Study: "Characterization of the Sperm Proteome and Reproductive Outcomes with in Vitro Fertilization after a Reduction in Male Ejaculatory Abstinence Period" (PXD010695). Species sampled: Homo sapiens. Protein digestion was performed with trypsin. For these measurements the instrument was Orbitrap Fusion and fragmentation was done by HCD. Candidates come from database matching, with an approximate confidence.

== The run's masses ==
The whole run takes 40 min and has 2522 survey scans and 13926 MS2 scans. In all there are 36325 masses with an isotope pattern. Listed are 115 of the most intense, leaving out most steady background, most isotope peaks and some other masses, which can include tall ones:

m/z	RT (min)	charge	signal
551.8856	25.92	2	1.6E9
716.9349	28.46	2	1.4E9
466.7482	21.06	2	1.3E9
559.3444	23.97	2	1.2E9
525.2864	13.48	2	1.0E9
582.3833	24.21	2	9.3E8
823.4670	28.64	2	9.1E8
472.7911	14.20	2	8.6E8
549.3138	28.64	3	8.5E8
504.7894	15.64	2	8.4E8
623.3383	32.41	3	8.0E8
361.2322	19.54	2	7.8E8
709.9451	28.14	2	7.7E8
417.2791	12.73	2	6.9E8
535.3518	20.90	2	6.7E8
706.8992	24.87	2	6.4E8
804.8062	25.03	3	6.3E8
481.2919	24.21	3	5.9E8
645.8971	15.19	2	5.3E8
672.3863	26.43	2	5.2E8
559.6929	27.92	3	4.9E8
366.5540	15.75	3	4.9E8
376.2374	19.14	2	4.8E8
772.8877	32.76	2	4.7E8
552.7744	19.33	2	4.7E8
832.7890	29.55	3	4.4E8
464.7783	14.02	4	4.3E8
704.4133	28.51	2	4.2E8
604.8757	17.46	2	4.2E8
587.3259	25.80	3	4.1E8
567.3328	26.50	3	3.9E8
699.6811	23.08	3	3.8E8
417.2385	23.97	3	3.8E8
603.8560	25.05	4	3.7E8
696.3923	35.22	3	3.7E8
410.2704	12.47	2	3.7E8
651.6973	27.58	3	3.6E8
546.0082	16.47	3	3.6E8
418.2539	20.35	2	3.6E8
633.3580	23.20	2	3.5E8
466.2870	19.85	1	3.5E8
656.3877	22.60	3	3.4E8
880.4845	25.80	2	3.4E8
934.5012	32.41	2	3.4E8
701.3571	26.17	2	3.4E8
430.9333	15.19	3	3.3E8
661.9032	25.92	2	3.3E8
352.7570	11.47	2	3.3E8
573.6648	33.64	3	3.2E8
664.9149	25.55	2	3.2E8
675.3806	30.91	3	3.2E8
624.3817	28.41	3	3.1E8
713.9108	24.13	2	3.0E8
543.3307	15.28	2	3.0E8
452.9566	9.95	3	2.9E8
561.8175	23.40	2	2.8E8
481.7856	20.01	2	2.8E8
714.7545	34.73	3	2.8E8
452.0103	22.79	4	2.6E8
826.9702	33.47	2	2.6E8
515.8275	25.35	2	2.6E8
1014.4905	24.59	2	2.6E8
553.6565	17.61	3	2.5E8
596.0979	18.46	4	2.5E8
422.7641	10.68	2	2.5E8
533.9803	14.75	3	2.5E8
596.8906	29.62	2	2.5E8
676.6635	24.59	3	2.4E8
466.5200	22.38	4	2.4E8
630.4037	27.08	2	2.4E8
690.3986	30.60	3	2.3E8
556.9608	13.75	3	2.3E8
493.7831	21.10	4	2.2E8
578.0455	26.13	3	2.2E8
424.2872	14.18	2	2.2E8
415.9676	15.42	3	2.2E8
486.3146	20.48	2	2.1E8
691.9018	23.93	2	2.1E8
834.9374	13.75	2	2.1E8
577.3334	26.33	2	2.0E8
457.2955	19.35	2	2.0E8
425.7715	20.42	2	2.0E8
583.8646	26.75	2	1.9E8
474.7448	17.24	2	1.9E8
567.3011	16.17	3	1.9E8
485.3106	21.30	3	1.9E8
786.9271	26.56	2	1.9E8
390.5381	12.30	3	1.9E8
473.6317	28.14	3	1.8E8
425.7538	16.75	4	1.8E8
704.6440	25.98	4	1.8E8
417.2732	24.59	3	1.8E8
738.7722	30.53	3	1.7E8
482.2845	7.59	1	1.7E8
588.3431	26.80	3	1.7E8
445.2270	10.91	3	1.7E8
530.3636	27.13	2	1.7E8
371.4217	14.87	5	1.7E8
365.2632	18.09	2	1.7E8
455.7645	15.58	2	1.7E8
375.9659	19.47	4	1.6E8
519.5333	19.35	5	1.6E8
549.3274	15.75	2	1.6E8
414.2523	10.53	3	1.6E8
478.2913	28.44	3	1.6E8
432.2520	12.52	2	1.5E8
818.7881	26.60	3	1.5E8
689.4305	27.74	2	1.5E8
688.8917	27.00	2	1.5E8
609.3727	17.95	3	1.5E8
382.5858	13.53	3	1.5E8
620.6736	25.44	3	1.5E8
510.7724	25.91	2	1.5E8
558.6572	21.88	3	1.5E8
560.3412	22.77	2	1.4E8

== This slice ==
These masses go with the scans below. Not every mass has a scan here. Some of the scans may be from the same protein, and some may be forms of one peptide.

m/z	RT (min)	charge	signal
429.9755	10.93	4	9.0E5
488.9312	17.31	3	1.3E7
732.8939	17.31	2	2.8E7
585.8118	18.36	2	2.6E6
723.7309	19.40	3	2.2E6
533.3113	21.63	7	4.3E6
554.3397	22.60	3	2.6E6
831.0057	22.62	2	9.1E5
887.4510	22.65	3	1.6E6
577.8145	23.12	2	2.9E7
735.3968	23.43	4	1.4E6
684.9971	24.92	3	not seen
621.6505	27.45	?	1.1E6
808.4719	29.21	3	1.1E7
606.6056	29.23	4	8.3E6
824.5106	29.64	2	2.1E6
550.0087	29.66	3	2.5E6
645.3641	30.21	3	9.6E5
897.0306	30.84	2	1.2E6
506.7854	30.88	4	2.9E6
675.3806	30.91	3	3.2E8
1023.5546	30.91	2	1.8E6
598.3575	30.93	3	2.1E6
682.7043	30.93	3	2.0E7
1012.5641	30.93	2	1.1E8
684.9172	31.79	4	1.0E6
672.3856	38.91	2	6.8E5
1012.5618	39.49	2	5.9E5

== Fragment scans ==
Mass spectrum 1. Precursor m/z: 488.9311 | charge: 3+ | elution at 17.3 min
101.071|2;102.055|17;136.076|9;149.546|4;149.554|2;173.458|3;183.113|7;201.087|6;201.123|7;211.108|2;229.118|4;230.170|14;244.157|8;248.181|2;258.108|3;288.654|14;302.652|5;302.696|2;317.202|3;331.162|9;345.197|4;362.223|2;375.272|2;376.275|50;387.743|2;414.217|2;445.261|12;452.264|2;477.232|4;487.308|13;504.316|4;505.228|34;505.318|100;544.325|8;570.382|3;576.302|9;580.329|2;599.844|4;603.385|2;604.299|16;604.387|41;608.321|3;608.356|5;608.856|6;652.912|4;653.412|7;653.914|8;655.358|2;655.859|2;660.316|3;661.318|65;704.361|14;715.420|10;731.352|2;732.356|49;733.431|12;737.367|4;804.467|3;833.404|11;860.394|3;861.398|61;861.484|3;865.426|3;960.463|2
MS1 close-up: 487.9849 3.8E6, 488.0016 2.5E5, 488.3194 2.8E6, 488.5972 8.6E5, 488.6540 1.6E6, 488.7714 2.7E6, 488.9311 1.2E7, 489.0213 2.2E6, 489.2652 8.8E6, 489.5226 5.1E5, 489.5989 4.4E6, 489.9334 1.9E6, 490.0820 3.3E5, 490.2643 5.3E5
Peak assignments: Imm-E 102.055, internal AE 201.087, internal EV-28 201.123, internal EV-18 211.108, internal EV 229.118, whole tag 230.170, y2-18^2+ 244.157, internal GAE 258.108, y3^2+ 302.696, a1 317.202, b1 345.197, y1 376.275, a2 477.232, y2-18 487.308, b2 505.228, y2 505.318, a3 576.302, b3 604.299, y3 604.387, b4 661.318, a5 704.361, y4-18 715.420, b5 732.356, y4 733.431, y5 804.467, a6 833.404, b6 861.398, y6 861.484, b7 960.463
Sequence: (+229.16)-DC(+57.02)VGAEVEK(+229.16), confident
Source protein: Phosphoglycerate kinase 2 (PGK2, P07205)

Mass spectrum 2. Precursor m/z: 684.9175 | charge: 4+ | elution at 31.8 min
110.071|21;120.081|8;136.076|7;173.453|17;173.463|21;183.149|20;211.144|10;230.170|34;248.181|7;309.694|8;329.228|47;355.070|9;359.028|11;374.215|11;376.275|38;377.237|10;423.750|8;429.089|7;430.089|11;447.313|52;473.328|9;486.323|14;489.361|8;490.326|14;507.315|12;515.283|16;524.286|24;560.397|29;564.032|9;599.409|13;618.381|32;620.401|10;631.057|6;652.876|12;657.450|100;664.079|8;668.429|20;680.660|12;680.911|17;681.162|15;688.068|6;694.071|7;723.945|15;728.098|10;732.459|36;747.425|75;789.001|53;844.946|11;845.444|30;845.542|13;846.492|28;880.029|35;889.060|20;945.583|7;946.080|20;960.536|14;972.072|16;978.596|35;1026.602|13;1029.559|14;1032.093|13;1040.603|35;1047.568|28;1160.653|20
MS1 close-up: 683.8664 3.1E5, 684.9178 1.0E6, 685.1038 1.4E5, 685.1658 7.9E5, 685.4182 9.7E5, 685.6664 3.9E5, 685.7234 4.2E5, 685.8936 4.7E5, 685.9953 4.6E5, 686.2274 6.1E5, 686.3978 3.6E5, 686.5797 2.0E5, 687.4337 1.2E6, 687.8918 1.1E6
Peak assignments: Imm-H 110.071, Imm-F 120.081, internal PL-28 183.149, internal PL 211.144, whole tag 230.170, y4^2+ 329.228, y1 376.275, b1 377.237, y2 447.313, internal QK(+229.16) 486.323, b2 490.326, y3 560.397, y11^3+ 564.032, internal IQK(+229.16) 599.409, b3 618.381, y13^3+ 631.057, y4 657.450, y14^3+ 664.079, y8^2+ 668.429, prec-17^4+ 680.660, prec-17^4+ 13C 680.911, prec-17^4+ 13C2 681.162, b14^3+ 694.071, y9-17^2+ 723.945, y9^2+ 732.459, b4 747.425, y10^2+ 789.001, y11^2+ 845.542, b5 846.492, b11^2+ 880.029, y12^2+ 889.060, y13^2+ 946.080, b6 960.536, b13^2+ 972.072, y7 978.596, b7-18 1029.559, b14-17^2+ 1032.093, b14^2+ 1040.603, b7 1047.568, b8 1160.653
Sequence: (+229.16)-FLQEVNSLIQK(+229.16)PSHPLAK(+229.16), confident
Source protein: Probable E3 ubiquitin-protein ligase HECTD4 (HECTD4, Q9Y4D8)

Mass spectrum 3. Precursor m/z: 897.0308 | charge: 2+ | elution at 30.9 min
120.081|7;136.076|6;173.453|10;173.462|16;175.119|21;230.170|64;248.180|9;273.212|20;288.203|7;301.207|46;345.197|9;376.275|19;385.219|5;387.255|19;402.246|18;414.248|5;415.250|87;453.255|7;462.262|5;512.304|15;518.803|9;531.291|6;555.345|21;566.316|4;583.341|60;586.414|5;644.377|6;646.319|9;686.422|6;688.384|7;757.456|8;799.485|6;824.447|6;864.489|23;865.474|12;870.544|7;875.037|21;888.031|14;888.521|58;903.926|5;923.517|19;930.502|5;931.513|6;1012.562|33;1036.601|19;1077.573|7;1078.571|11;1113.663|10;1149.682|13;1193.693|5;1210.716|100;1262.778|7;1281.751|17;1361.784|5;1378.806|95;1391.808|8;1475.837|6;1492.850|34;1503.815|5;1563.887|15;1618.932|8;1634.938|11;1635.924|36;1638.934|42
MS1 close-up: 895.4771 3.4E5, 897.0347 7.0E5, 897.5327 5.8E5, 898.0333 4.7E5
Peak assignments: y1 175.119, whole tag 230.170, a1 273.212, y2 288.203, b1 301.207, y3-17 385.219, a2 387.255, y3 402.246, b2 415.250, b3 512.304, y4 531.291, a4 555.345, b4-17 566.316, b4 583.341, y5 644.377, y6 757.456, b7 824.447, y7 870.544, prec-18^2+ 888.031, prec-17^2+ 888.521, b8 923.517, b9 1036.601, y10 1113.663, b10 1149.682, y11-17 1193.693, y11 1210.716, b11 1262.778, y12 1281.751, y13-17 1361.784, y13 1378.806, b12 1391.808, y14 1492.850, b14 1618.932
Sequence: (+229.16)-ANPAPGSVILLENLR, confident
Source protein: Phosphoglycerate kinase 2 (PGK2, P07205)

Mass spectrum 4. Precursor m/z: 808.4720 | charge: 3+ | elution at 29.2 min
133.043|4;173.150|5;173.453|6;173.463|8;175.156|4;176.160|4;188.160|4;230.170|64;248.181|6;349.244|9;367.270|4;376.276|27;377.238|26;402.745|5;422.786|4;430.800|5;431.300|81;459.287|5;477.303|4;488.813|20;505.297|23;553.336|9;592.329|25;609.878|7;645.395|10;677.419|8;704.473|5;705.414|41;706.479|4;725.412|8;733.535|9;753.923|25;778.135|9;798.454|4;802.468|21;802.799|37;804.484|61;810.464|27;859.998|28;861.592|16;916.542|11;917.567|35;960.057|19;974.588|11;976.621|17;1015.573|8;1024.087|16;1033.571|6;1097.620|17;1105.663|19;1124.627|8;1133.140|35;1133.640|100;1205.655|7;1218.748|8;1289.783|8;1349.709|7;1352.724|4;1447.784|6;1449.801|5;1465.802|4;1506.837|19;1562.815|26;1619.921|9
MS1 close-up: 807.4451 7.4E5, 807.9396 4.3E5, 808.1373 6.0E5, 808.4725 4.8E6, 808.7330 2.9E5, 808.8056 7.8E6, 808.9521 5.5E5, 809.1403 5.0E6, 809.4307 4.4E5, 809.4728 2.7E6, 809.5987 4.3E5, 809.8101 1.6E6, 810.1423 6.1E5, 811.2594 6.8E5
Peak assignments: Imm-C(cam) 133.043, whole tag 230.170, a1 349.244, y2^2+ 367.270, y1 376.276, b1 377.238, y3-17^2+ 422.786, y3^2+ 431.300, a2 477.303, y4^2+ 488.813, b2 505.297, y5^2+ 553.336, b3 592.329, y6^2+ 609.878, y7^2+ 645.395, a4 677.419, b4 705.414, y8^2+ 725.412, y2 733.535, y9^2+ 753.923, prec-18^3+ 802.468, prec-17^3+ 802.799, b5 804.484, y10^2+ 810.464, y11^2+ 859.998, y3 861.592, y12^2+ 916.542, b6 917.567, y13^2+ 960.057, b7 974.588, y4 976.621, y14^2+ 1024.087, y5 1105.663, b9 1205.655, y6 1218.748, y7 1289.783, b11 1447.784, y9 1506.837, b12 1562.815, y10 1619.921
Sequence: (+229.16)-FQSIVIGC(+57.02)ALEDQK(+229.16)K(+229.16), confident
Source protein: BAG family molecular chaperone regulator 2 (BAG2, O95816)

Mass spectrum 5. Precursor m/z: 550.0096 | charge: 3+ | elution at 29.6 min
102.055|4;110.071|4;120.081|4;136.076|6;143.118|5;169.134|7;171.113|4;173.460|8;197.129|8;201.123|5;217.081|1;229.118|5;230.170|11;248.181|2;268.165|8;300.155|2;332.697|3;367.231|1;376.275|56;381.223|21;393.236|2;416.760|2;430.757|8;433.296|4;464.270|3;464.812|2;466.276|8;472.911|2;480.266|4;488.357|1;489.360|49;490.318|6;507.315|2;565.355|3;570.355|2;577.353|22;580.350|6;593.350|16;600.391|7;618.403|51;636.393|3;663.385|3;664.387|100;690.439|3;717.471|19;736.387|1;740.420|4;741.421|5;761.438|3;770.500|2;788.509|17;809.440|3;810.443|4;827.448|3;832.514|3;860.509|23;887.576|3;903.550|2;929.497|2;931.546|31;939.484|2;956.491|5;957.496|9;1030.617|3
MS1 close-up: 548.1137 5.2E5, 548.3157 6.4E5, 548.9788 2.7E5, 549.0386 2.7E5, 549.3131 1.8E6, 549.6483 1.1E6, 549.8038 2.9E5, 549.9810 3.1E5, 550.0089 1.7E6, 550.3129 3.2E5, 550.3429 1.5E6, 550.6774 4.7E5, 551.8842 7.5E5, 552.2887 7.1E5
Peak assignments: Imm-E 102.055, Imm-Y 136.076, internal VA-28 143.118, internal PV-28 169.134, internal VA 171.113, internal PV 197.129, internal SL 201.123, internal VE 229.118, whole tag 230.170, internal APV 268.165, internal AVE 300.155, y1 376.275, b1 393.236, b2 480.266, y2 489.360, a3 565.355, b3 593.350, y3-18 600.391, y3 618.403, a4 636.393, b4 664.387, y4 717.471, b5 761.438, y5-18 770.500, y5 788.509, a6 832.514, b6 860.509, y6 887.576, a7 903.550, b7 931.546, b8 1030.617
Sequence: (+229.16)-YSLAPVAVELK(+229.16), confident
Source protein: Phosphoglycerate kinase 2 (PGK2, P07205)
Probable co-eluting peptide: (+229.16)-SFLYSELSNK(+229.16) [z=3] - b2 464.270, y2 490.318, b3 577.353, y4 690.439, b4 740.420, b5 827.448, b6 956.491

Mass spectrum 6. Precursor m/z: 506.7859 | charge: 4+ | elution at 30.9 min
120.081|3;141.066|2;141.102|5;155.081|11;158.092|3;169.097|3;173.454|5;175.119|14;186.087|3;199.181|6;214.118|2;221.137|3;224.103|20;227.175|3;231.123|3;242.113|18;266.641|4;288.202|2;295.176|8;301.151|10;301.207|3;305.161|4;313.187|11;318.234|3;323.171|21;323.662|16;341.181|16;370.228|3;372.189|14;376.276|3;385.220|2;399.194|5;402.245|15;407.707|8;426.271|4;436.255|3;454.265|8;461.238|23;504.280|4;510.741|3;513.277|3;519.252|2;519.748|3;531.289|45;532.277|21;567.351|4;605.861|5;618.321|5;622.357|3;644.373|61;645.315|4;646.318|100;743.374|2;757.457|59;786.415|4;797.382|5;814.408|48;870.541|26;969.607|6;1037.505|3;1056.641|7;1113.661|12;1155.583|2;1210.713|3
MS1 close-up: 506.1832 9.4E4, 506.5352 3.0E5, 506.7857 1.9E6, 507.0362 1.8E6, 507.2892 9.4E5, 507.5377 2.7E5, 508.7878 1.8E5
Relative to scan 3, this peptide measures about 231.07 Da heavier. The peaks in common include scan 3's y2, y3, y4, y5, y6, y7, y10 and y11. Shifted by that mass: scan 3's b2 to 646.318 (b4 here), b3 to 743.374 (b5 here), b4 to 814.408 (b6 here).
Peak assignments: internal PA-28 141.102, internal PG 155.081, y1-17 158.092, internal PA 169.097, y1 175.119, internal AN 186.087, internal IL-28 199.181, internal PGS-18 224.103, internal IL 227.175, internal PGS 242.113, y2 288.202, b1 301.207, internal PAPG 323.171, internal PGSV 341.181, y6-18^2+ 370.228, y3-17 385.220, y3 402.245, internal PGSVI 454.265, b2 461.238, a3 504.280, y4-18 513.277, y4 531.289, b3 532.277, internal PGSVIL 567.351, y11^2+ 605.861, a4 618.321, y5 644.373, b4 646.318, b5 743.374, y6 757.457, a6 786.415, b6-17 797.382, b6 814.408, y7 870.541, y8 969.607, b9-18 1037.505, y9 1056.641, y10 1113.661, y11 1210.713
Sequence: (+229.16)-AC(+57.02)ANPAPGSVILLENLR, confident
Source protein: Phosphoglycerate kinase 2 (PGK2, P07205)

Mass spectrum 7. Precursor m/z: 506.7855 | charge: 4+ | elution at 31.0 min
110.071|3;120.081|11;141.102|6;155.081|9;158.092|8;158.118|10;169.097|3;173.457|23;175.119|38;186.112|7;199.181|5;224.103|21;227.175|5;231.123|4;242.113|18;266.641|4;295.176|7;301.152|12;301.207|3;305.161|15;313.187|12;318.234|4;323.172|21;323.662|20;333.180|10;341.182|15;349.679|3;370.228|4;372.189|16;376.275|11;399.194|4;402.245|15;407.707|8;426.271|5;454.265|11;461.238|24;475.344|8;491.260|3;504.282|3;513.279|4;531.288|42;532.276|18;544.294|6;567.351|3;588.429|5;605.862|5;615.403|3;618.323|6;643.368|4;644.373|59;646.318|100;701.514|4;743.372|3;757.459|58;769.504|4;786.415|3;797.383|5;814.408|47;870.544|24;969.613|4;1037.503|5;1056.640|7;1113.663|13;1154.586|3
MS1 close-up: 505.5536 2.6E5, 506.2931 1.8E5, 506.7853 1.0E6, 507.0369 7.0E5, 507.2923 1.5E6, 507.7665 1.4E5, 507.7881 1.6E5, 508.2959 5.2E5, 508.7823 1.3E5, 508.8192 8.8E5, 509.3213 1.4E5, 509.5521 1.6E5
The same precursor as scan 6 and at about the same time. Shared peaks include scan 6's y4, y5, y6, y7, y8, y9, y10 and y11^2+.
Peak assignments: internal PA-28 141.102, internal PG 155.081, y1-17 158.092, internal PA 169.097, y1 175.119, internal IL-28 199.181, internal PGS-18 224.103, internal IL 227.175, internal PGS 242.113, b1 301.207, internal PAPG 323.172, internal PGSV 341.182, y6-18^2+ 370.228, y3 402.245, internal PGSVI 454.265, b2 461.238, a3 504.282, y4-18 513.279, y4 531.288, b3 532.276, internal PGSVIL 567.351, y11^2+ 605.862, a4 618.323, y5 644.373, b4 646.318, b5 743.372, y6 757.459, a6 786.415, b6-17 797.383, b6 814.408, y7 870.544, y8 969.613, b9-18 1037.503, y9 1056.640, y10 1113.663, b10 1154.586
Sequence: (+229.16)-AC(+57.02)ANPAPGSVILLENLR, confident
Source protein: Phosphoglycerate kinase 2 (PGK2, P07205)

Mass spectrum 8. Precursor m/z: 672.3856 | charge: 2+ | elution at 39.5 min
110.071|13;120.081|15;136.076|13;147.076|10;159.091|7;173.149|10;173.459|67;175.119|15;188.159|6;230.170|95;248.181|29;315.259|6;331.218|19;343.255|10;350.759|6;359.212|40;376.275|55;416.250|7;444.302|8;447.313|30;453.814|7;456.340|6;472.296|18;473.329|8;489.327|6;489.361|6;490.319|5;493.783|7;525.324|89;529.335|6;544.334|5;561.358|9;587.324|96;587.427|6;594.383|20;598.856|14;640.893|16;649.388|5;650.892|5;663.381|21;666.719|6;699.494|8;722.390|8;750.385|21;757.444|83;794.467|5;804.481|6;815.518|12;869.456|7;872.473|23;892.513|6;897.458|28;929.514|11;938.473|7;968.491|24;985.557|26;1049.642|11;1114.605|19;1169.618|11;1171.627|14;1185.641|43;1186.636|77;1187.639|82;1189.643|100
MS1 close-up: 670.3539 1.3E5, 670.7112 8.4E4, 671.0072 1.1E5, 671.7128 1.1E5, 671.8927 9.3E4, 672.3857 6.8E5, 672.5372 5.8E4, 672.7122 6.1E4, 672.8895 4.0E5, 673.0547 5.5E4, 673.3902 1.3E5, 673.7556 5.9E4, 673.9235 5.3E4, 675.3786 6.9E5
Peak assignments: Imm-F 120.081, Imm-Y 136.076, whole tag 230.170, a1 331.218, b1 359.212, y1 376.275, a2 444.302, y2 447.313, b2 472.296, b3 587.324, y3 594.383, prec-18^2+ 663.381, a4 722.390, b4 750.385, y4 757.444, a5 869.456, y5 872.473, b5 897.458, b6 968.491, y6 985.557
Sequence: (+229.16)-ELDYFAK(+229.16), confident
Source protein: Phosphoglycerate kinase 2 (PGK2, P07205)

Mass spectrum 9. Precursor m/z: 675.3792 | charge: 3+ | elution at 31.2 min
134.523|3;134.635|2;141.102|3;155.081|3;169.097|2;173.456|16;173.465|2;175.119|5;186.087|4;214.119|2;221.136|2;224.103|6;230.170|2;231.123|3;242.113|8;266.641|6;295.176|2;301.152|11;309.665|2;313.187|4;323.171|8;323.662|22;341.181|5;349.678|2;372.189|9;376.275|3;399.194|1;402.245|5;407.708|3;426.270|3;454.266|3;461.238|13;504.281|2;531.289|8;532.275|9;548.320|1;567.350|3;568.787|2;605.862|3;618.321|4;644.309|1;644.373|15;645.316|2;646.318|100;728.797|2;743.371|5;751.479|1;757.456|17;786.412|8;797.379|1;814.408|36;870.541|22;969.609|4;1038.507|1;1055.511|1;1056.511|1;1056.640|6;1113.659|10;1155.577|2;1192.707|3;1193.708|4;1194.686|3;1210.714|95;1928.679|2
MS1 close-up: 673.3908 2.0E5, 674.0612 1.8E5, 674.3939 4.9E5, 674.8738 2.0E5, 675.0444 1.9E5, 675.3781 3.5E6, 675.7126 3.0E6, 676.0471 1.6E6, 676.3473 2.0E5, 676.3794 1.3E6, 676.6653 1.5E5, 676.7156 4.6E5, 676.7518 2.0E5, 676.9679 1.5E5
The same neutral mass as scan 6, in a different charge state and at about the same time. Recurring here: scan 6's y5, y6, y7, y8, y9, y10, y11 and y11^2+.
Peak assignments: internal PA-28 141.102, internal PG 155.081, internal PA 169.097, y1 175.119, internal AN 186.087, internal PGS-18 224.103, whole tag 230.170, internal PGS 242.113, internal PAPG 323.171, internal PGSV 341.181, y3 402.245, internal PGSVI 454.266, b2 461.238, a3 504.281, y4 531.289, b3 532.275, internal PGSVIL 567.350, y11^2+ 605.862, a4 618.321, y5 644.373, b4 646.318, b5 743.371, y6 757.456, a6 786.412, b6-17 797.379, b6 814.408, y7 870.541, y8 969.609, b9 1055.511, b9 13C 1056.511, y9 1056.640, y10 1113.659, y11-18 1192.707, y11 1210.714
Sequence: (+229.16)-AC(+57.02)ANPAPGSVILLENLR, confident
Source protein: Phosphoglycerate kinase 2 (PGK2, P07205)

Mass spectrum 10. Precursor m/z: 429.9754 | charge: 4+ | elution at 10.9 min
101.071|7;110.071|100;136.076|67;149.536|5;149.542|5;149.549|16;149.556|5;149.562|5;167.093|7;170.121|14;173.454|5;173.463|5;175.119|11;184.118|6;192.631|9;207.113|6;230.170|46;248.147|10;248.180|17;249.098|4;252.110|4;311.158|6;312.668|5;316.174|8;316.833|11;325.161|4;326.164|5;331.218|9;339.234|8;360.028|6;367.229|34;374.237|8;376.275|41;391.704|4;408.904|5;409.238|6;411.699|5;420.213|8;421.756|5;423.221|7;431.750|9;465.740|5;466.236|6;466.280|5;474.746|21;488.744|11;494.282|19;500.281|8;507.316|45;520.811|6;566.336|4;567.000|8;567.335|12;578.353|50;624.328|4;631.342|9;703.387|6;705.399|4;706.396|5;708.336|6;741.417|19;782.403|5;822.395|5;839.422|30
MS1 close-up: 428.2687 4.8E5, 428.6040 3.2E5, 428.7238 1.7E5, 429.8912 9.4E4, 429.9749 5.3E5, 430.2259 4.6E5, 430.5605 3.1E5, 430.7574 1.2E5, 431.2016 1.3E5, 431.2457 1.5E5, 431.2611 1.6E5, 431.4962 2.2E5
Peak assignments: Imm-Q 101.071, Imm-H 110.071, Imm-Y 136.076, b1^2+ 184.118, whole tag 230.170, b2^2+ 248.147, internal GGH 252.110, b3^2+ 312.668, b7^3+ 326.164, a1 339.234, b1 367.229, y1 376.275, b5^2+ 391.704, b6-17^2+ 411.699, b6^2+ 420.213, b7^2+ 488.744, y2 507.316, y3 578.353, b3 624.328, y4 741.417, b5 782.403, b6-17 822.395, b6 839.422
Sequence: (+229.16)-HQETGGHYAMK(+229.16), fairly confident
Source protein: cAMP-dependent protein kinase catalytic subunit gamma (PRKACG, P22612)

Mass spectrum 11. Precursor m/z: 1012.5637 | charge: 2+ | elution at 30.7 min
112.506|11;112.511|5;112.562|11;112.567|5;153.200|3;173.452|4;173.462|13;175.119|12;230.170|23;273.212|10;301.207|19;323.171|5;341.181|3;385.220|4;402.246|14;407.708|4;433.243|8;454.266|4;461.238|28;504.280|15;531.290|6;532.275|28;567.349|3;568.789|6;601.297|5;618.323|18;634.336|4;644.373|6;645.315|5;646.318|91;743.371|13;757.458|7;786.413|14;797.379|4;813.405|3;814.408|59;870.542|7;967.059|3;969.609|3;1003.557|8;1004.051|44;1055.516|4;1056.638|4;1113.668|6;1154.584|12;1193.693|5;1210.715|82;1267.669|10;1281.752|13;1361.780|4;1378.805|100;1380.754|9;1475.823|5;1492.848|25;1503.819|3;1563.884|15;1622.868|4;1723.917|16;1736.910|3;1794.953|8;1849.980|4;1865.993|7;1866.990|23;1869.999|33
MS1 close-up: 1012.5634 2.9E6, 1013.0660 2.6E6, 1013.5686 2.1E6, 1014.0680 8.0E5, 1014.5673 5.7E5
Same neutral mass as scan 7, at another charge and at about the same time. Recurring here: scan 7's y3, y4, y5, y6, y7, y8, y9 and y10.
Peak assignments: y1 175.119, whole tag 230.170, a1 273.212, b1 301.207, internal PAPG 323.171, internal PGSV 341.181, y3-17 385.220, y3 402.246, a2 433.243, internal PGSVI 454.266, b2 461.238, a3 504.280, y4 531.290, b3 532.275, internal PGSVIL 567.349, a4 618.323, y5 644.373, b4 646.318, b5 743.371, y6 757.458, a6 786.413, b6-17 797.379, b6 814.408, y7 870.542, y8 969.609, prec-18^2+ 1003.557, prec-17^2+ 1004.051, b9 1055.516, y9 1056.638, y10 1113.668, b10 1154.584, y11-17 1193.693, y11 1210.715, b11 1267.669, y12 1281.752, y13-17 1361.780, y13 1378.805, b12 1380.754, b13-18 1475.823, y14 1492.848, y15 1563.884, b14 1622.868, y16 1723.917, b15 1736.910
Sequence: (+229.16)-AC(+57.02)ANPAPGSVILLENLR, confident
Source protein: Phosphoglycerate kinase 2 (PGK2, P07205)

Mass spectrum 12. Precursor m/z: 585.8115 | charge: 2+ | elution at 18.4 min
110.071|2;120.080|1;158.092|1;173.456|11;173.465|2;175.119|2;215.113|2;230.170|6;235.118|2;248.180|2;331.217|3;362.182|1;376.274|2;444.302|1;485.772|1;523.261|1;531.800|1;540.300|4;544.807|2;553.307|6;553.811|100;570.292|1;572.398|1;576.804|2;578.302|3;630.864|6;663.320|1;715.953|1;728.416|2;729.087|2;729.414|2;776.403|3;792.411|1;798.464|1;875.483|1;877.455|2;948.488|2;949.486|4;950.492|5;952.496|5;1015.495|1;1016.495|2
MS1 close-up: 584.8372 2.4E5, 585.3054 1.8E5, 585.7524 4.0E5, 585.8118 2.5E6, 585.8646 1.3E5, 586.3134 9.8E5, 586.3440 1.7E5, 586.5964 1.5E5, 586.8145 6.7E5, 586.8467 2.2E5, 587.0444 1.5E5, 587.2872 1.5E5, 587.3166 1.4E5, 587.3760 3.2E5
Peak assignments: Imm-F 120.080, y1-17 158.092, y1 175.119, y2-17 215.113, whole tag 230.170, b1 331.217, y3-17 362.182, b2 444.302, y5 523.261, prec-64^2+ 553.811, prec-18^2+ 576.804, y7-64 663.320, b6-64 728.416, y8-64 776.403, b6 792.411, b7-64 875.483
Sequence: (+229.16)-TLGM(+15.99)GSFGR, fairly confident
Source protein: cAMP-dependent protein kinase catalytic subunit gamma (PRKACG, P22612)

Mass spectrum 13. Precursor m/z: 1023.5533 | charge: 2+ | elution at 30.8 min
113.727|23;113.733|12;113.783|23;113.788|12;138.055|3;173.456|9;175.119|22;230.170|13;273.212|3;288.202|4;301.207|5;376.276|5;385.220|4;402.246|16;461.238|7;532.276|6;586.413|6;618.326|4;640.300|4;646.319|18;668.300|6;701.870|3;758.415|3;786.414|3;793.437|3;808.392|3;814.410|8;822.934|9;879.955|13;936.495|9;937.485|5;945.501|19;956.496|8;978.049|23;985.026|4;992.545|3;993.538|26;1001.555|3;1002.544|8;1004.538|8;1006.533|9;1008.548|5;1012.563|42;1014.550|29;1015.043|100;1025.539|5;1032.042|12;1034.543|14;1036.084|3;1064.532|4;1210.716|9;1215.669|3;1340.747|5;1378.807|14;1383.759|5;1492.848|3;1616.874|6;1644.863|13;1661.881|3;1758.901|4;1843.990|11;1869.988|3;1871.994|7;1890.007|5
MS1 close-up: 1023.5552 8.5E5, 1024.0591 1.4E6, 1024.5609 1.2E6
Relative to scan 9, the neutral mass is about 21.98 Da heavier. Shared peaks include scan 9's b2, b3, b4, b6, y1 and y3.
Peak assignments: y1 175.119, whole tag 230.170, a1 273.212, y2 288.202, b1 301.207, y3-17 385.220, y3 402.246, b2 461.238, b3 532.276, a4 618.326, b4 646.319, a6 786.414, y15^2+ 793.437, b6 814.410, prec-18^2+ 1014.550, prec-17^2+ 1015.043, y11-17 1215.669, y13-17 1383.759, a14 1616.874, b14 1644.863, b15 1758.901, a16 1843.990, b16 1871.994
Sequence: (+229.16)-AC(+57.02)ANPAPGSVILLENLR with a sodium ion in place of a proton (+21.982 Da); the site is not settled, fairly confident
Source protein: Phosphoglycerate kinase 2 (PGK2, P07205)

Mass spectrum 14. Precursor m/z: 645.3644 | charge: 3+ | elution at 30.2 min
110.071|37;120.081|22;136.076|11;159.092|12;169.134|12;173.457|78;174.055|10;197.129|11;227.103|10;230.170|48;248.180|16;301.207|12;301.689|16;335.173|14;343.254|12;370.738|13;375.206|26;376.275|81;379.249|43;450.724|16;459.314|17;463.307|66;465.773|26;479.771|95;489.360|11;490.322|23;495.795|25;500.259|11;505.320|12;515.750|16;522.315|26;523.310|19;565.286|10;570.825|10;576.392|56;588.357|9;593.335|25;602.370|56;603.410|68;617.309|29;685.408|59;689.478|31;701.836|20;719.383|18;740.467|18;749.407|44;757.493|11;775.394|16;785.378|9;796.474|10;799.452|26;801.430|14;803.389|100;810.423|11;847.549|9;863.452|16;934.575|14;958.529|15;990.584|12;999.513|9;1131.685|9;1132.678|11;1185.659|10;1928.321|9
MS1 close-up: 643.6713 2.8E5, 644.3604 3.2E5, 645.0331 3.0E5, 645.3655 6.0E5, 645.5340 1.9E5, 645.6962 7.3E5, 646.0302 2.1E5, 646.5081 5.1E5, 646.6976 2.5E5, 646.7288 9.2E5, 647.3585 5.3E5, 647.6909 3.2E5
Peak assignments: Imm-W 159.092, whole tag 230.170, y1 376.275, y2 463.307, y3 576.392, b4 617.309, y4 689.478, a5 775.394, b5-18 785.378, b5 803.389, y6 847.549, y7 934.575, b7 999.513
Sequence: (+229.16)-GQDSWPVSSALLSK(+229.16) selected as M+1, confident
Source protein: Protein Shroom2 (SHROOM2, Q13796)

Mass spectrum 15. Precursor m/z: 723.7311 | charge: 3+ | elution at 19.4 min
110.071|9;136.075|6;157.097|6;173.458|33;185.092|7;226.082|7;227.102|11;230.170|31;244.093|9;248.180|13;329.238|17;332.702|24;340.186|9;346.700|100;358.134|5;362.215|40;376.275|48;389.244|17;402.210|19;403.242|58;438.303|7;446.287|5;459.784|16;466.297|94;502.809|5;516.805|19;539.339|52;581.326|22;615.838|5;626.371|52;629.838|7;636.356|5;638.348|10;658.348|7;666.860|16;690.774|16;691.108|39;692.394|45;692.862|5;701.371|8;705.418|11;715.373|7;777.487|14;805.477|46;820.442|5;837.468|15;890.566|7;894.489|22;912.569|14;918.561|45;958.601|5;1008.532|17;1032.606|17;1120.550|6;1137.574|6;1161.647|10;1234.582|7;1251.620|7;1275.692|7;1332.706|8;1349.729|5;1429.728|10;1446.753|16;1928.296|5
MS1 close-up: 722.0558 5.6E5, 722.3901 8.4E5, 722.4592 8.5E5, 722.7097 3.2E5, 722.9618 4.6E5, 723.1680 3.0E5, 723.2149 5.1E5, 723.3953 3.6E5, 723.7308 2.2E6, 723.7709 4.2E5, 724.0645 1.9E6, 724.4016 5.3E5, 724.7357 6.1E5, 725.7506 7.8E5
Peak assignments: Imm-H 110.071, Imm-Y 136.075, internal PS-28 157.097, internal PS 185.092, internal NE-18 226.082, internal PE 227.102, whole tag 230.170, internal NE 244.093, b1 329.238, internal PEI 340.186, b4^2+ 346.700, internal NEN 358.134, y4^2+ 362.215, y1 376.275, b5^2+ 403.242, a2 438.303, b6^2+ 459.784, b2 466.297, b7^2+ 516.805, y2 539.339, b8^2+ 581.326, y3 626.371, b9-17^2+ 629.838, b9^2+ 638.348, b10-17^2+ 658.348, b10^2+ 666.860, b4 692.394, y4-18 705.418, b11-17^2+ 715.373, a5 777.487, b5 805.477, y5-17 820.442, y5 837.468, a6 890.566, y6 894.489, b6 918.561, y7 1008.532, b7 1032.606, y8-17 1120.550, y8 1137.574, b8 1161.647, y9-17 1234.582, y9 1251.620, b9 1275.692, b10 1332.706, b11-17 1429.728, b11 1446.753
Sequence: (+229.16)-VHPEIINENGNPSYK(+229.16), confident
Source protein: Thioredoxin domain-containing protein 12 (TXNDC12, O95881)

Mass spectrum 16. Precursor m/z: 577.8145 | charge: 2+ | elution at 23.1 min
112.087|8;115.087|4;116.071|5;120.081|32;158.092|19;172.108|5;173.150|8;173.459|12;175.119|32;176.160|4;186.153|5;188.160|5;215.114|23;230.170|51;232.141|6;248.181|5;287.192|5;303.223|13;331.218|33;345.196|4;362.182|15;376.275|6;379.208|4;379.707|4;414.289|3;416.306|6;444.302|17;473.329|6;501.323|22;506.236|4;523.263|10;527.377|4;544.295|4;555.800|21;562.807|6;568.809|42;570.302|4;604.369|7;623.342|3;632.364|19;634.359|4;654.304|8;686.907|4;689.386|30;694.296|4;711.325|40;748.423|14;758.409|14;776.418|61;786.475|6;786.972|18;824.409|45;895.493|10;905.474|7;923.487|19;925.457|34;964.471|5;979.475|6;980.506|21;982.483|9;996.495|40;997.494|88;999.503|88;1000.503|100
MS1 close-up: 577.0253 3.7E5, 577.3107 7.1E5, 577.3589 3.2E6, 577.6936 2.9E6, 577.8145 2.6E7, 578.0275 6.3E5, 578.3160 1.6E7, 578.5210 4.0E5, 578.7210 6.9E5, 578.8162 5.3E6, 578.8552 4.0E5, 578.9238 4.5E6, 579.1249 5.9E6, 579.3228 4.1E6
Against scan 12, this peptide measures about 15.99 Da lighter. Recurring here: scan 12's b1, b2, y1 and y5. Moved by the same mass: that scan's b6 to 776.418.
Peak assignments: Imm-R-17 112.087, Imm-F 120.081, y1-17 158.092, y1 175.119, y2-17 215.114, whole tag 230.170, y2 232.141, a1 303.223, b1 331.218, y3-17 362.182, y3 379.208, a2 416.306, b2 444.302, a3 473.329, b3 501.323, y5-17 506.236, y5 523.263, prec-18^2+ 568.809, a4 604.369, b4 632.364, y6 654.304, b5 689.386, y7-17 694.296, y7 711.325, a6 748.423, b6-18 758.409, b6 776.418, y8 824.409, a7 895.493, b7-18 905.474, b7 923.487, b8 980.506
Sequence: (+229.16)-TLGMGSFGR, confident
Source protein: cAMP-dependent protein kinase catalytic subunit gamma (PRKACG, P22612)

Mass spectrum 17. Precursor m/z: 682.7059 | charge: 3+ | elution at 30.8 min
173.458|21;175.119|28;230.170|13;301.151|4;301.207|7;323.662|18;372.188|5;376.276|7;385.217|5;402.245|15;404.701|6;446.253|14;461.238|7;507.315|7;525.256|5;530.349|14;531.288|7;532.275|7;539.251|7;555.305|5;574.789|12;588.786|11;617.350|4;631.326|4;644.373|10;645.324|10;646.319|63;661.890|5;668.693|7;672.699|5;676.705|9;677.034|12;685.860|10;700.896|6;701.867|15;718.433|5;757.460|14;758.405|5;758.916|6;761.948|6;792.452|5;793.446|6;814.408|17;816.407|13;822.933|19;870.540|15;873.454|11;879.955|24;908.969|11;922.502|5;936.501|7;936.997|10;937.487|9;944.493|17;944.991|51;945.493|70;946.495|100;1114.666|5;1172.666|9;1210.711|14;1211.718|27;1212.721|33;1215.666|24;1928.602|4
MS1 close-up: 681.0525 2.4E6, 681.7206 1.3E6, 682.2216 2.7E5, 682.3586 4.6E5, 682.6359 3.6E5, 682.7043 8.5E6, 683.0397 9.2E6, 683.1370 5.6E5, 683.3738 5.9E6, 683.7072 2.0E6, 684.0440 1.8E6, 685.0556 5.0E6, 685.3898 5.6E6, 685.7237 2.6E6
Same neutral mass and time as scan 13, whose b2, b3, b4, b6, y3 and y15^2+ are here too. So this is probably the same peptide, although on its own this scan gives no match.
Peak assignments: none made
Sequence: no reliable match

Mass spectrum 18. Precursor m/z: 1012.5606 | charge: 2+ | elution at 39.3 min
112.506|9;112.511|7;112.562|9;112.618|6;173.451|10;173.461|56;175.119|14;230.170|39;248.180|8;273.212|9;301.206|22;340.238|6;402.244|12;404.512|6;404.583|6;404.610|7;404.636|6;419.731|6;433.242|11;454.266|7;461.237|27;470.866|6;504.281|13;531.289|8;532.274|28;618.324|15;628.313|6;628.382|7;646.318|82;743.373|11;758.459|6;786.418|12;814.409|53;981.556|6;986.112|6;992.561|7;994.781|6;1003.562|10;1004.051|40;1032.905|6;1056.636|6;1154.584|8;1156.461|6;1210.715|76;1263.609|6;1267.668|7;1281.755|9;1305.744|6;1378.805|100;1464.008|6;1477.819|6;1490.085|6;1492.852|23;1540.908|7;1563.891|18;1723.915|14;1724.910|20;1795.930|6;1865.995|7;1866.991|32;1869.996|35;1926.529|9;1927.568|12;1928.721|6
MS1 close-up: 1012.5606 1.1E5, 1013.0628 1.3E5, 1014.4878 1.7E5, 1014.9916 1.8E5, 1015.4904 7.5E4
Same precursor as scan 11, but 9 min later. Recurring here: scan 11's y4, y9, y11, y12, y13, y14, y15 and y16.
Peak assignments: y1 175.119, whole tag 230.170, a1 273.212, b1 301.206, y3 402.244, a2 433.242, internal PGSVI 454.266, b2 461.237, a3 504.281, y4 531.289, b3 532.274, a4 618.324, b4-18 628.313, b4 646.318, b5 743.373, a6 786.418, b6 814.409, prec-18^2+ 1003.562, prec-17^2+ 1004.051, y9 1056.636, b10 1154.584, y11 1210.715, b11 1267.668, y12 1281.755, y13 1378.805, y14 1492.852, y15 1563.891, y16 1723.915, y16 13C 1724.910
Sequence: (+229.16)-AC(+57.02)ANPAPGSVILLENLR, confident
Source protein: Phosphoglycerate kinase 2 (PGK2, P07205)

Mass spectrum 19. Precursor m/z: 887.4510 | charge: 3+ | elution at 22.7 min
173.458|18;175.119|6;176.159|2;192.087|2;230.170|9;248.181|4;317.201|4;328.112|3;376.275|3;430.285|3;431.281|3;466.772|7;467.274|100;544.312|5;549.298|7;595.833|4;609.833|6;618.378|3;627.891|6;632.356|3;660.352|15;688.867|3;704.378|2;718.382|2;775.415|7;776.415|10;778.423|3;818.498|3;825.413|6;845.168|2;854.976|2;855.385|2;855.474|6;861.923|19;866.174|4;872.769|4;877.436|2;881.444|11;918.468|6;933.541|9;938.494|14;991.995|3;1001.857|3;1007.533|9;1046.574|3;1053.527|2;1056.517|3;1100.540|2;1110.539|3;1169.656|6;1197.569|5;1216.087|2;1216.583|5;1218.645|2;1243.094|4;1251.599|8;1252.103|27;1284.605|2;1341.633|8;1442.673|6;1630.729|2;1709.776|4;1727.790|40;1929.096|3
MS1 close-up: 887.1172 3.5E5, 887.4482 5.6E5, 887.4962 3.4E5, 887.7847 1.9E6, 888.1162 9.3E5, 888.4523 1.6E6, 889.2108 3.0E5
Peak assignments: y1 175.119, whole tag 230.170, b1 317.201, b5^2+ 467.274, b7^2+ 544.312, y5 549.298, b8^2+ 609.833, b9^2+ 660.352, b10^2+ 688.867, y7 825.413, y17-18^2+ 855.385, b14^2+ 861.923, prec-18^3+ 881.444, b15^2+ 918.468, b5 933.541, y8 938.494, b16^2+ 991.995, y9 1053.527, b17^2+ 1056.517, y19^2+ 1100.540, y10 1110.539, y11 1197.569, b8 1218.645, y12 1284.605, y13 1341.633, y14 1442.673, y16 1630.729, y17-18 1709.776, y17 1727.790
Sequence: (+229.16)-SGSK(+229.16)DPGMTGSSGDIFESSSLR, confident
Source protein: Rho GTPase-activating protein 6 (ARHGAP6, O43182)

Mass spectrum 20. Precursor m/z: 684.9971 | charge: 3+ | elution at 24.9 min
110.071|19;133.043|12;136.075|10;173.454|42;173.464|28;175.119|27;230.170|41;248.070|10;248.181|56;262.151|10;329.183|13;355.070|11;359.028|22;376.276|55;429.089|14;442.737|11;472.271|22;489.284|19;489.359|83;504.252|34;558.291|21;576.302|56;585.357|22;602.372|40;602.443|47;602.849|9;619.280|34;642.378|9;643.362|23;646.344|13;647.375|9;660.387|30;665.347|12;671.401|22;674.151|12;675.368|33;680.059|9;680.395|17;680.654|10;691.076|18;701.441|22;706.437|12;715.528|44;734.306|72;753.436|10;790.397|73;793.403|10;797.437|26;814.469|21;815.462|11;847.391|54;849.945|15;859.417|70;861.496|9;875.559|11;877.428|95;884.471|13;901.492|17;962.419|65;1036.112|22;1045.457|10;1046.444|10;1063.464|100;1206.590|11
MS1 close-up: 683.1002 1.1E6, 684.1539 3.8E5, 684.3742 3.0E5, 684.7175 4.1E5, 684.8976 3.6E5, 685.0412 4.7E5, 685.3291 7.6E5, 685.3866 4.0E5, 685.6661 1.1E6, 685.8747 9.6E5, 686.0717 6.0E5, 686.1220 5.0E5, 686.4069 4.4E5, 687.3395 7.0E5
Peak assignments: y1 175.119, whole tag 230.170, y2 262.151, y4 504.252, b4-18 558.291, b4 576.302, y5 619.280, a5 647.375, b5 675.368, y6 734.306, b6 790.397, y7 847.391, b7-18 859.417, b7 877.428, y8 962.419, y9-18 1045.457, y9-17 1046.444, y9 1063.464, b10 1206.590
Sequence: (+229.16)-GAMSVDSITDLDDNQSR, confident
Source protein: Rho GTPase-activating protein 6 (ARHGAP6, O43182)

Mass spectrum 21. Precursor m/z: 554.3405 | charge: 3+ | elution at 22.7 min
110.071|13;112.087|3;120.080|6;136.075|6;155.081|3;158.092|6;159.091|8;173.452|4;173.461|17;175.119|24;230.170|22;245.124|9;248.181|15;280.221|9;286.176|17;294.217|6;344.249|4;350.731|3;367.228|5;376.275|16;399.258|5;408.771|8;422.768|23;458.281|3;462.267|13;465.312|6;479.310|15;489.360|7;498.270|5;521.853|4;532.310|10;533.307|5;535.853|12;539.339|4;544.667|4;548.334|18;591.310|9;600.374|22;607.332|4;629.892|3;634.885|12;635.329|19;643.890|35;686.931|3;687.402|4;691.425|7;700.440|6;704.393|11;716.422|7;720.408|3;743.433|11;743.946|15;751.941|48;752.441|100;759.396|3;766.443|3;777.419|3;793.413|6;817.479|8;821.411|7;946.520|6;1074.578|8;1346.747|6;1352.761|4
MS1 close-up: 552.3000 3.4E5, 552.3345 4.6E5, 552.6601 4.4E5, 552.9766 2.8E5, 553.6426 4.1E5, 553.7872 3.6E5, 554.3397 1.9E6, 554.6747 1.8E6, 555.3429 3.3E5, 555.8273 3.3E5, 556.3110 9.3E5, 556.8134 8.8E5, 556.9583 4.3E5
Peak assignments: Imm-R-17 112.087, y1-17 158.092, y1 175.119, whole tag 230.170, y2-17 245.124, b1^2+ 294.217, b3^2+ 422.768, y4 462.267, b4^2+ 479.310, b5^2+ 535.853, prec-18^3+ 548.334, y5 591.310, b6^2+ 600.374, b7-18^2+ 634.885, b7^2+ 643.890, b8-18^2+ 691.425, y6 704.393, b9^2+ 743.946, y7 817.479, y8 946.520, y9 1074.578
Sequence: (+229.16)-K(+229.16)QELIESISR, confident
Source protein: Protein Shroom2 (SHROOM2, Q13796)

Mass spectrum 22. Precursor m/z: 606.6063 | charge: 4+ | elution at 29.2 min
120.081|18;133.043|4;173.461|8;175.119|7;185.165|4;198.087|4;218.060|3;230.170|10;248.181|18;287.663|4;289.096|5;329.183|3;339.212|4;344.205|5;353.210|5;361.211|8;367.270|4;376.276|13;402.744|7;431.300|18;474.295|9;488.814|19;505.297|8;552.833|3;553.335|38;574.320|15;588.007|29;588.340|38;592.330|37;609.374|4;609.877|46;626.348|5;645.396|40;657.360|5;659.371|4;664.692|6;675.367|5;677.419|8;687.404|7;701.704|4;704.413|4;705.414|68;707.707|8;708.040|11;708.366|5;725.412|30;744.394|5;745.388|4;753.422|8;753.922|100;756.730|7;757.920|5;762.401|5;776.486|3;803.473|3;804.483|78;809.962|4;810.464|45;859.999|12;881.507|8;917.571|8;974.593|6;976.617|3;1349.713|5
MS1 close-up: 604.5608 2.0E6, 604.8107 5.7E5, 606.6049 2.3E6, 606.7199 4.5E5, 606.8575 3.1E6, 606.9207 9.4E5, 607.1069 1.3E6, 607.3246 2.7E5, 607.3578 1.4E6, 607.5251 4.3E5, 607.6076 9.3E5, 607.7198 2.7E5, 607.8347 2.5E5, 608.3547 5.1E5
The same neutral mass as scan 4, in a different charge state and at about the same time. Recurring here: scan 4's y4^2+, y5^2+, y6^2+, y7^2+, y8^2+, y9^2+, y10^2+ and y11^2+.
Peak assignments: Imm-F 120.081, Imm-C(cam) 133.043, internal GC(+57.02) 218.060, whole tag 230.170, internal GC(+57.02)A 289.096, internal QSI 329.183, y2^2+ 367.270, y1 376.276, y3^2+ 431.300, y4^2+ 488.814, b2 505.297, y5^2+ 553.335, b3-18 574.320, b3 592.330, y6^2+ 609.877, y7^2+ 645.396, a4 677.419, b4-18 687.404, b4 705.414, y8^2+ 725.412, y9^2+ 753.922, a5 776.486, b5 804.483, y10^2+ 810.464, y11^2+ 859.999, b6 917.571, b7 974.593, y4 976.617
Sequence: (+229.16)-FQSIVIGC(+57.02)ALEDQK(+229.16)K(+229.16), confident
Source protein: BAG family molecular chaperone regulator 2 (BAG2, O95816)

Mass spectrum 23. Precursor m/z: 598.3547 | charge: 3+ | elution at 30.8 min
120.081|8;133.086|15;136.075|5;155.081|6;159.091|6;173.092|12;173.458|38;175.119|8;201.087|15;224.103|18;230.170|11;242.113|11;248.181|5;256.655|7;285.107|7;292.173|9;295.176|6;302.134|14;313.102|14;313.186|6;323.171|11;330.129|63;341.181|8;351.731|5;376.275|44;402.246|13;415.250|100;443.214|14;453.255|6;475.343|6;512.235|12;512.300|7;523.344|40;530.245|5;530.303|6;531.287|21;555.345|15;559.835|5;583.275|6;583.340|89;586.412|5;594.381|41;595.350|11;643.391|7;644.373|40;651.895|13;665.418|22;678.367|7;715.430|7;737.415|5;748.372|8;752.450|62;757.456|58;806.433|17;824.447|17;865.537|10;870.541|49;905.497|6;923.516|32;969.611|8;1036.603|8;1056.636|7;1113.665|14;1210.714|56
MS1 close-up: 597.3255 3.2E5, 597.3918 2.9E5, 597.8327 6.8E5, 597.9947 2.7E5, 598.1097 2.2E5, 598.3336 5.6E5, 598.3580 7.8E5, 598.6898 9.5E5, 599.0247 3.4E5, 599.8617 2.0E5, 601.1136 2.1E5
The same neutral mass as scan 3, at another charge and at about the same time. Recurring here: that scan's y1, y3, y4, y5, y6, y7, y10 and y11.
Peak assignments: internal PG 155.081, y1 175.119, internal PGS-18 224.103, whole tag 230.170, internal PGS 242.113, internal PAPG 323.171, internal PGSV 341.181, y3 402.246, b2 415.250, b3 512.300, y4 531.287, a4 555.345, b4 583.340, y5 644.373, b6 737.415, y6 757.456, b7-18 806.433, b7 824.447, y7 870.541, b8-18 905.497, b8 923.516, y8 969.611, b9 1036.603, y9 1056.636, y10 1113.665, y11 1210.714
Sequence: (+229.16)-ANPAPGSVILLENLR, confident
Source protein: Phosphoglycerate kinase 2 (PGK2, P07205)

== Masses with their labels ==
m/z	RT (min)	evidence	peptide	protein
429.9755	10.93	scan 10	(+229.16)-HQETGGHYAMK(+229.16)	PRKACG
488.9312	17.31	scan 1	(+229.16)-DC(+57.02)VGAEVEK(+229.16)	PGK2
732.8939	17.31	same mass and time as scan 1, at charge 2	(+229.16)-DC(+57.02)VGAEVEK(+229.16)	PGK2
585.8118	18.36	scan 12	(+229.16)-TLGM(+15.99)GSFGR	PRKACG
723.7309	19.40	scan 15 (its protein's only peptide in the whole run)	(+229.16)-VHPEIINENGNPSYK(+229.16)	TXNDC12 (rests on one peptide)
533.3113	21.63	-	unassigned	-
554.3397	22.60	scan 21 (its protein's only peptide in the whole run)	(+229.16)-K(+229.16)QELIESISR	SHROOM2 (rests on one peptide)
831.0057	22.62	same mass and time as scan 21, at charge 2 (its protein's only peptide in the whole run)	(+229.16)-K(+229.16)QELIESISR	SHROOM2 (rests on one peptide)
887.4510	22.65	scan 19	(+229.16)-SGSK(+229.16)DPGMTGSSGDIFESSSLR	ARHGAP6
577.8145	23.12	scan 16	(+229.16)-TLGMGSFGR	PRKACG
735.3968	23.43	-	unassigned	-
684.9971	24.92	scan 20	(+229.16)-GAMSVDSITDLDDNQSR	ARHGAP6
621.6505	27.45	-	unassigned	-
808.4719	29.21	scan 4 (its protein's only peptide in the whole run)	(+229.16)-FQSIVIGC(+57.02)ALEDQK(+229.16)K(+229.16)	BAG2 (rests on one peptide)
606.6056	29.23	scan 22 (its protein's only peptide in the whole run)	(+229.16)-FQSIVIGC(+57.02)ALEDQK(+229.16)K(+229.16)	BAG2 (rests on one peptide)
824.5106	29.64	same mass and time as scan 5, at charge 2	(+229.16)-YSLAPVAVELK(+229.16)	PGK2
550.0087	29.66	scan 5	(+229.16)-YSLAPVAVELK(+229.16)	PGK2
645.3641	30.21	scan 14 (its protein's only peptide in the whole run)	(+229.16)-GQDSWPVSSALLSK(+229.16) selected as M+1	SHROOM2 (rests on one peptide)
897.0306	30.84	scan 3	(+229.16)-ANPAPGSVILLENLR	PGK2
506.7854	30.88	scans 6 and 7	(+229.16)-AC(+57.02)ANPAPGSVILLENLR	PGK2
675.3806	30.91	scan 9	(+229.16)-AC(+57.02)ANPAPGSVILLENLR	PGK2
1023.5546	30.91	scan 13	(+229.16)-AC(+57.02)ANPAPGSVILLENLR plus a sodium ion in place of a proton (+21.982 Da), site not determined	PGK2
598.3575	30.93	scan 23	(+229.16)-ANPAPGSVILLENLR	PGK2
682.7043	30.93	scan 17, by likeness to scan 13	(+229.16)-AC(+57.02)ANPAPGSVILLENLR and a sodium ion in place of a proton (+21.982 Da), position not fixed by the fragments	PGK2
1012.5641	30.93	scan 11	(+229.16)-AC(+57.02)ANPAPGSVILLENLR	PGK2
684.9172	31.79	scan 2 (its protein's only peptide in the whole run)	(+229.16)-FLQEVNSLIQK(+229.16)PSHPLAK(+229.16)	HECTD4 (rests on one peptide)
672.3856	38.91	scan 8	(+229.16)-ELDYFAK(+229.16)	PGK2
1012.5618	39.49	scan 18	(+229.16)-AC(+57.02)ANPAPGSVILLENLR	PGK2

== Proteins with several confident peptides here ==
- Scans 1, 3, 5, 6, 7, 8, 9, 11, 13, 18 and 23: 5 peptides of Phosphoglycerate kinase 2 (PGK2, P07205). These scans cover residues 76-86, 98-123 and 193-199 of its 417 residues.
- Scans 10, 12 and 16: 2 peptides of cAMP-dependent protein kinase catalytic subunit gamma (PRKACG, P22612). These scans cover residues 49-57 and 63-73 of its 351 residues.
- Scans 14 and 21: 2 peptides of Protein Shroom2 (SHROOM2, Q13796). These scans cover residues 1045-1058 and 1437-1446 of its 1616 residues.
- Scans 19 and 20: 2 peptides of Rho GTPase-activating protein 6 (ARHGAP6, O43182). These scans cover residues 360-376 and 744-765 of its 974 residues.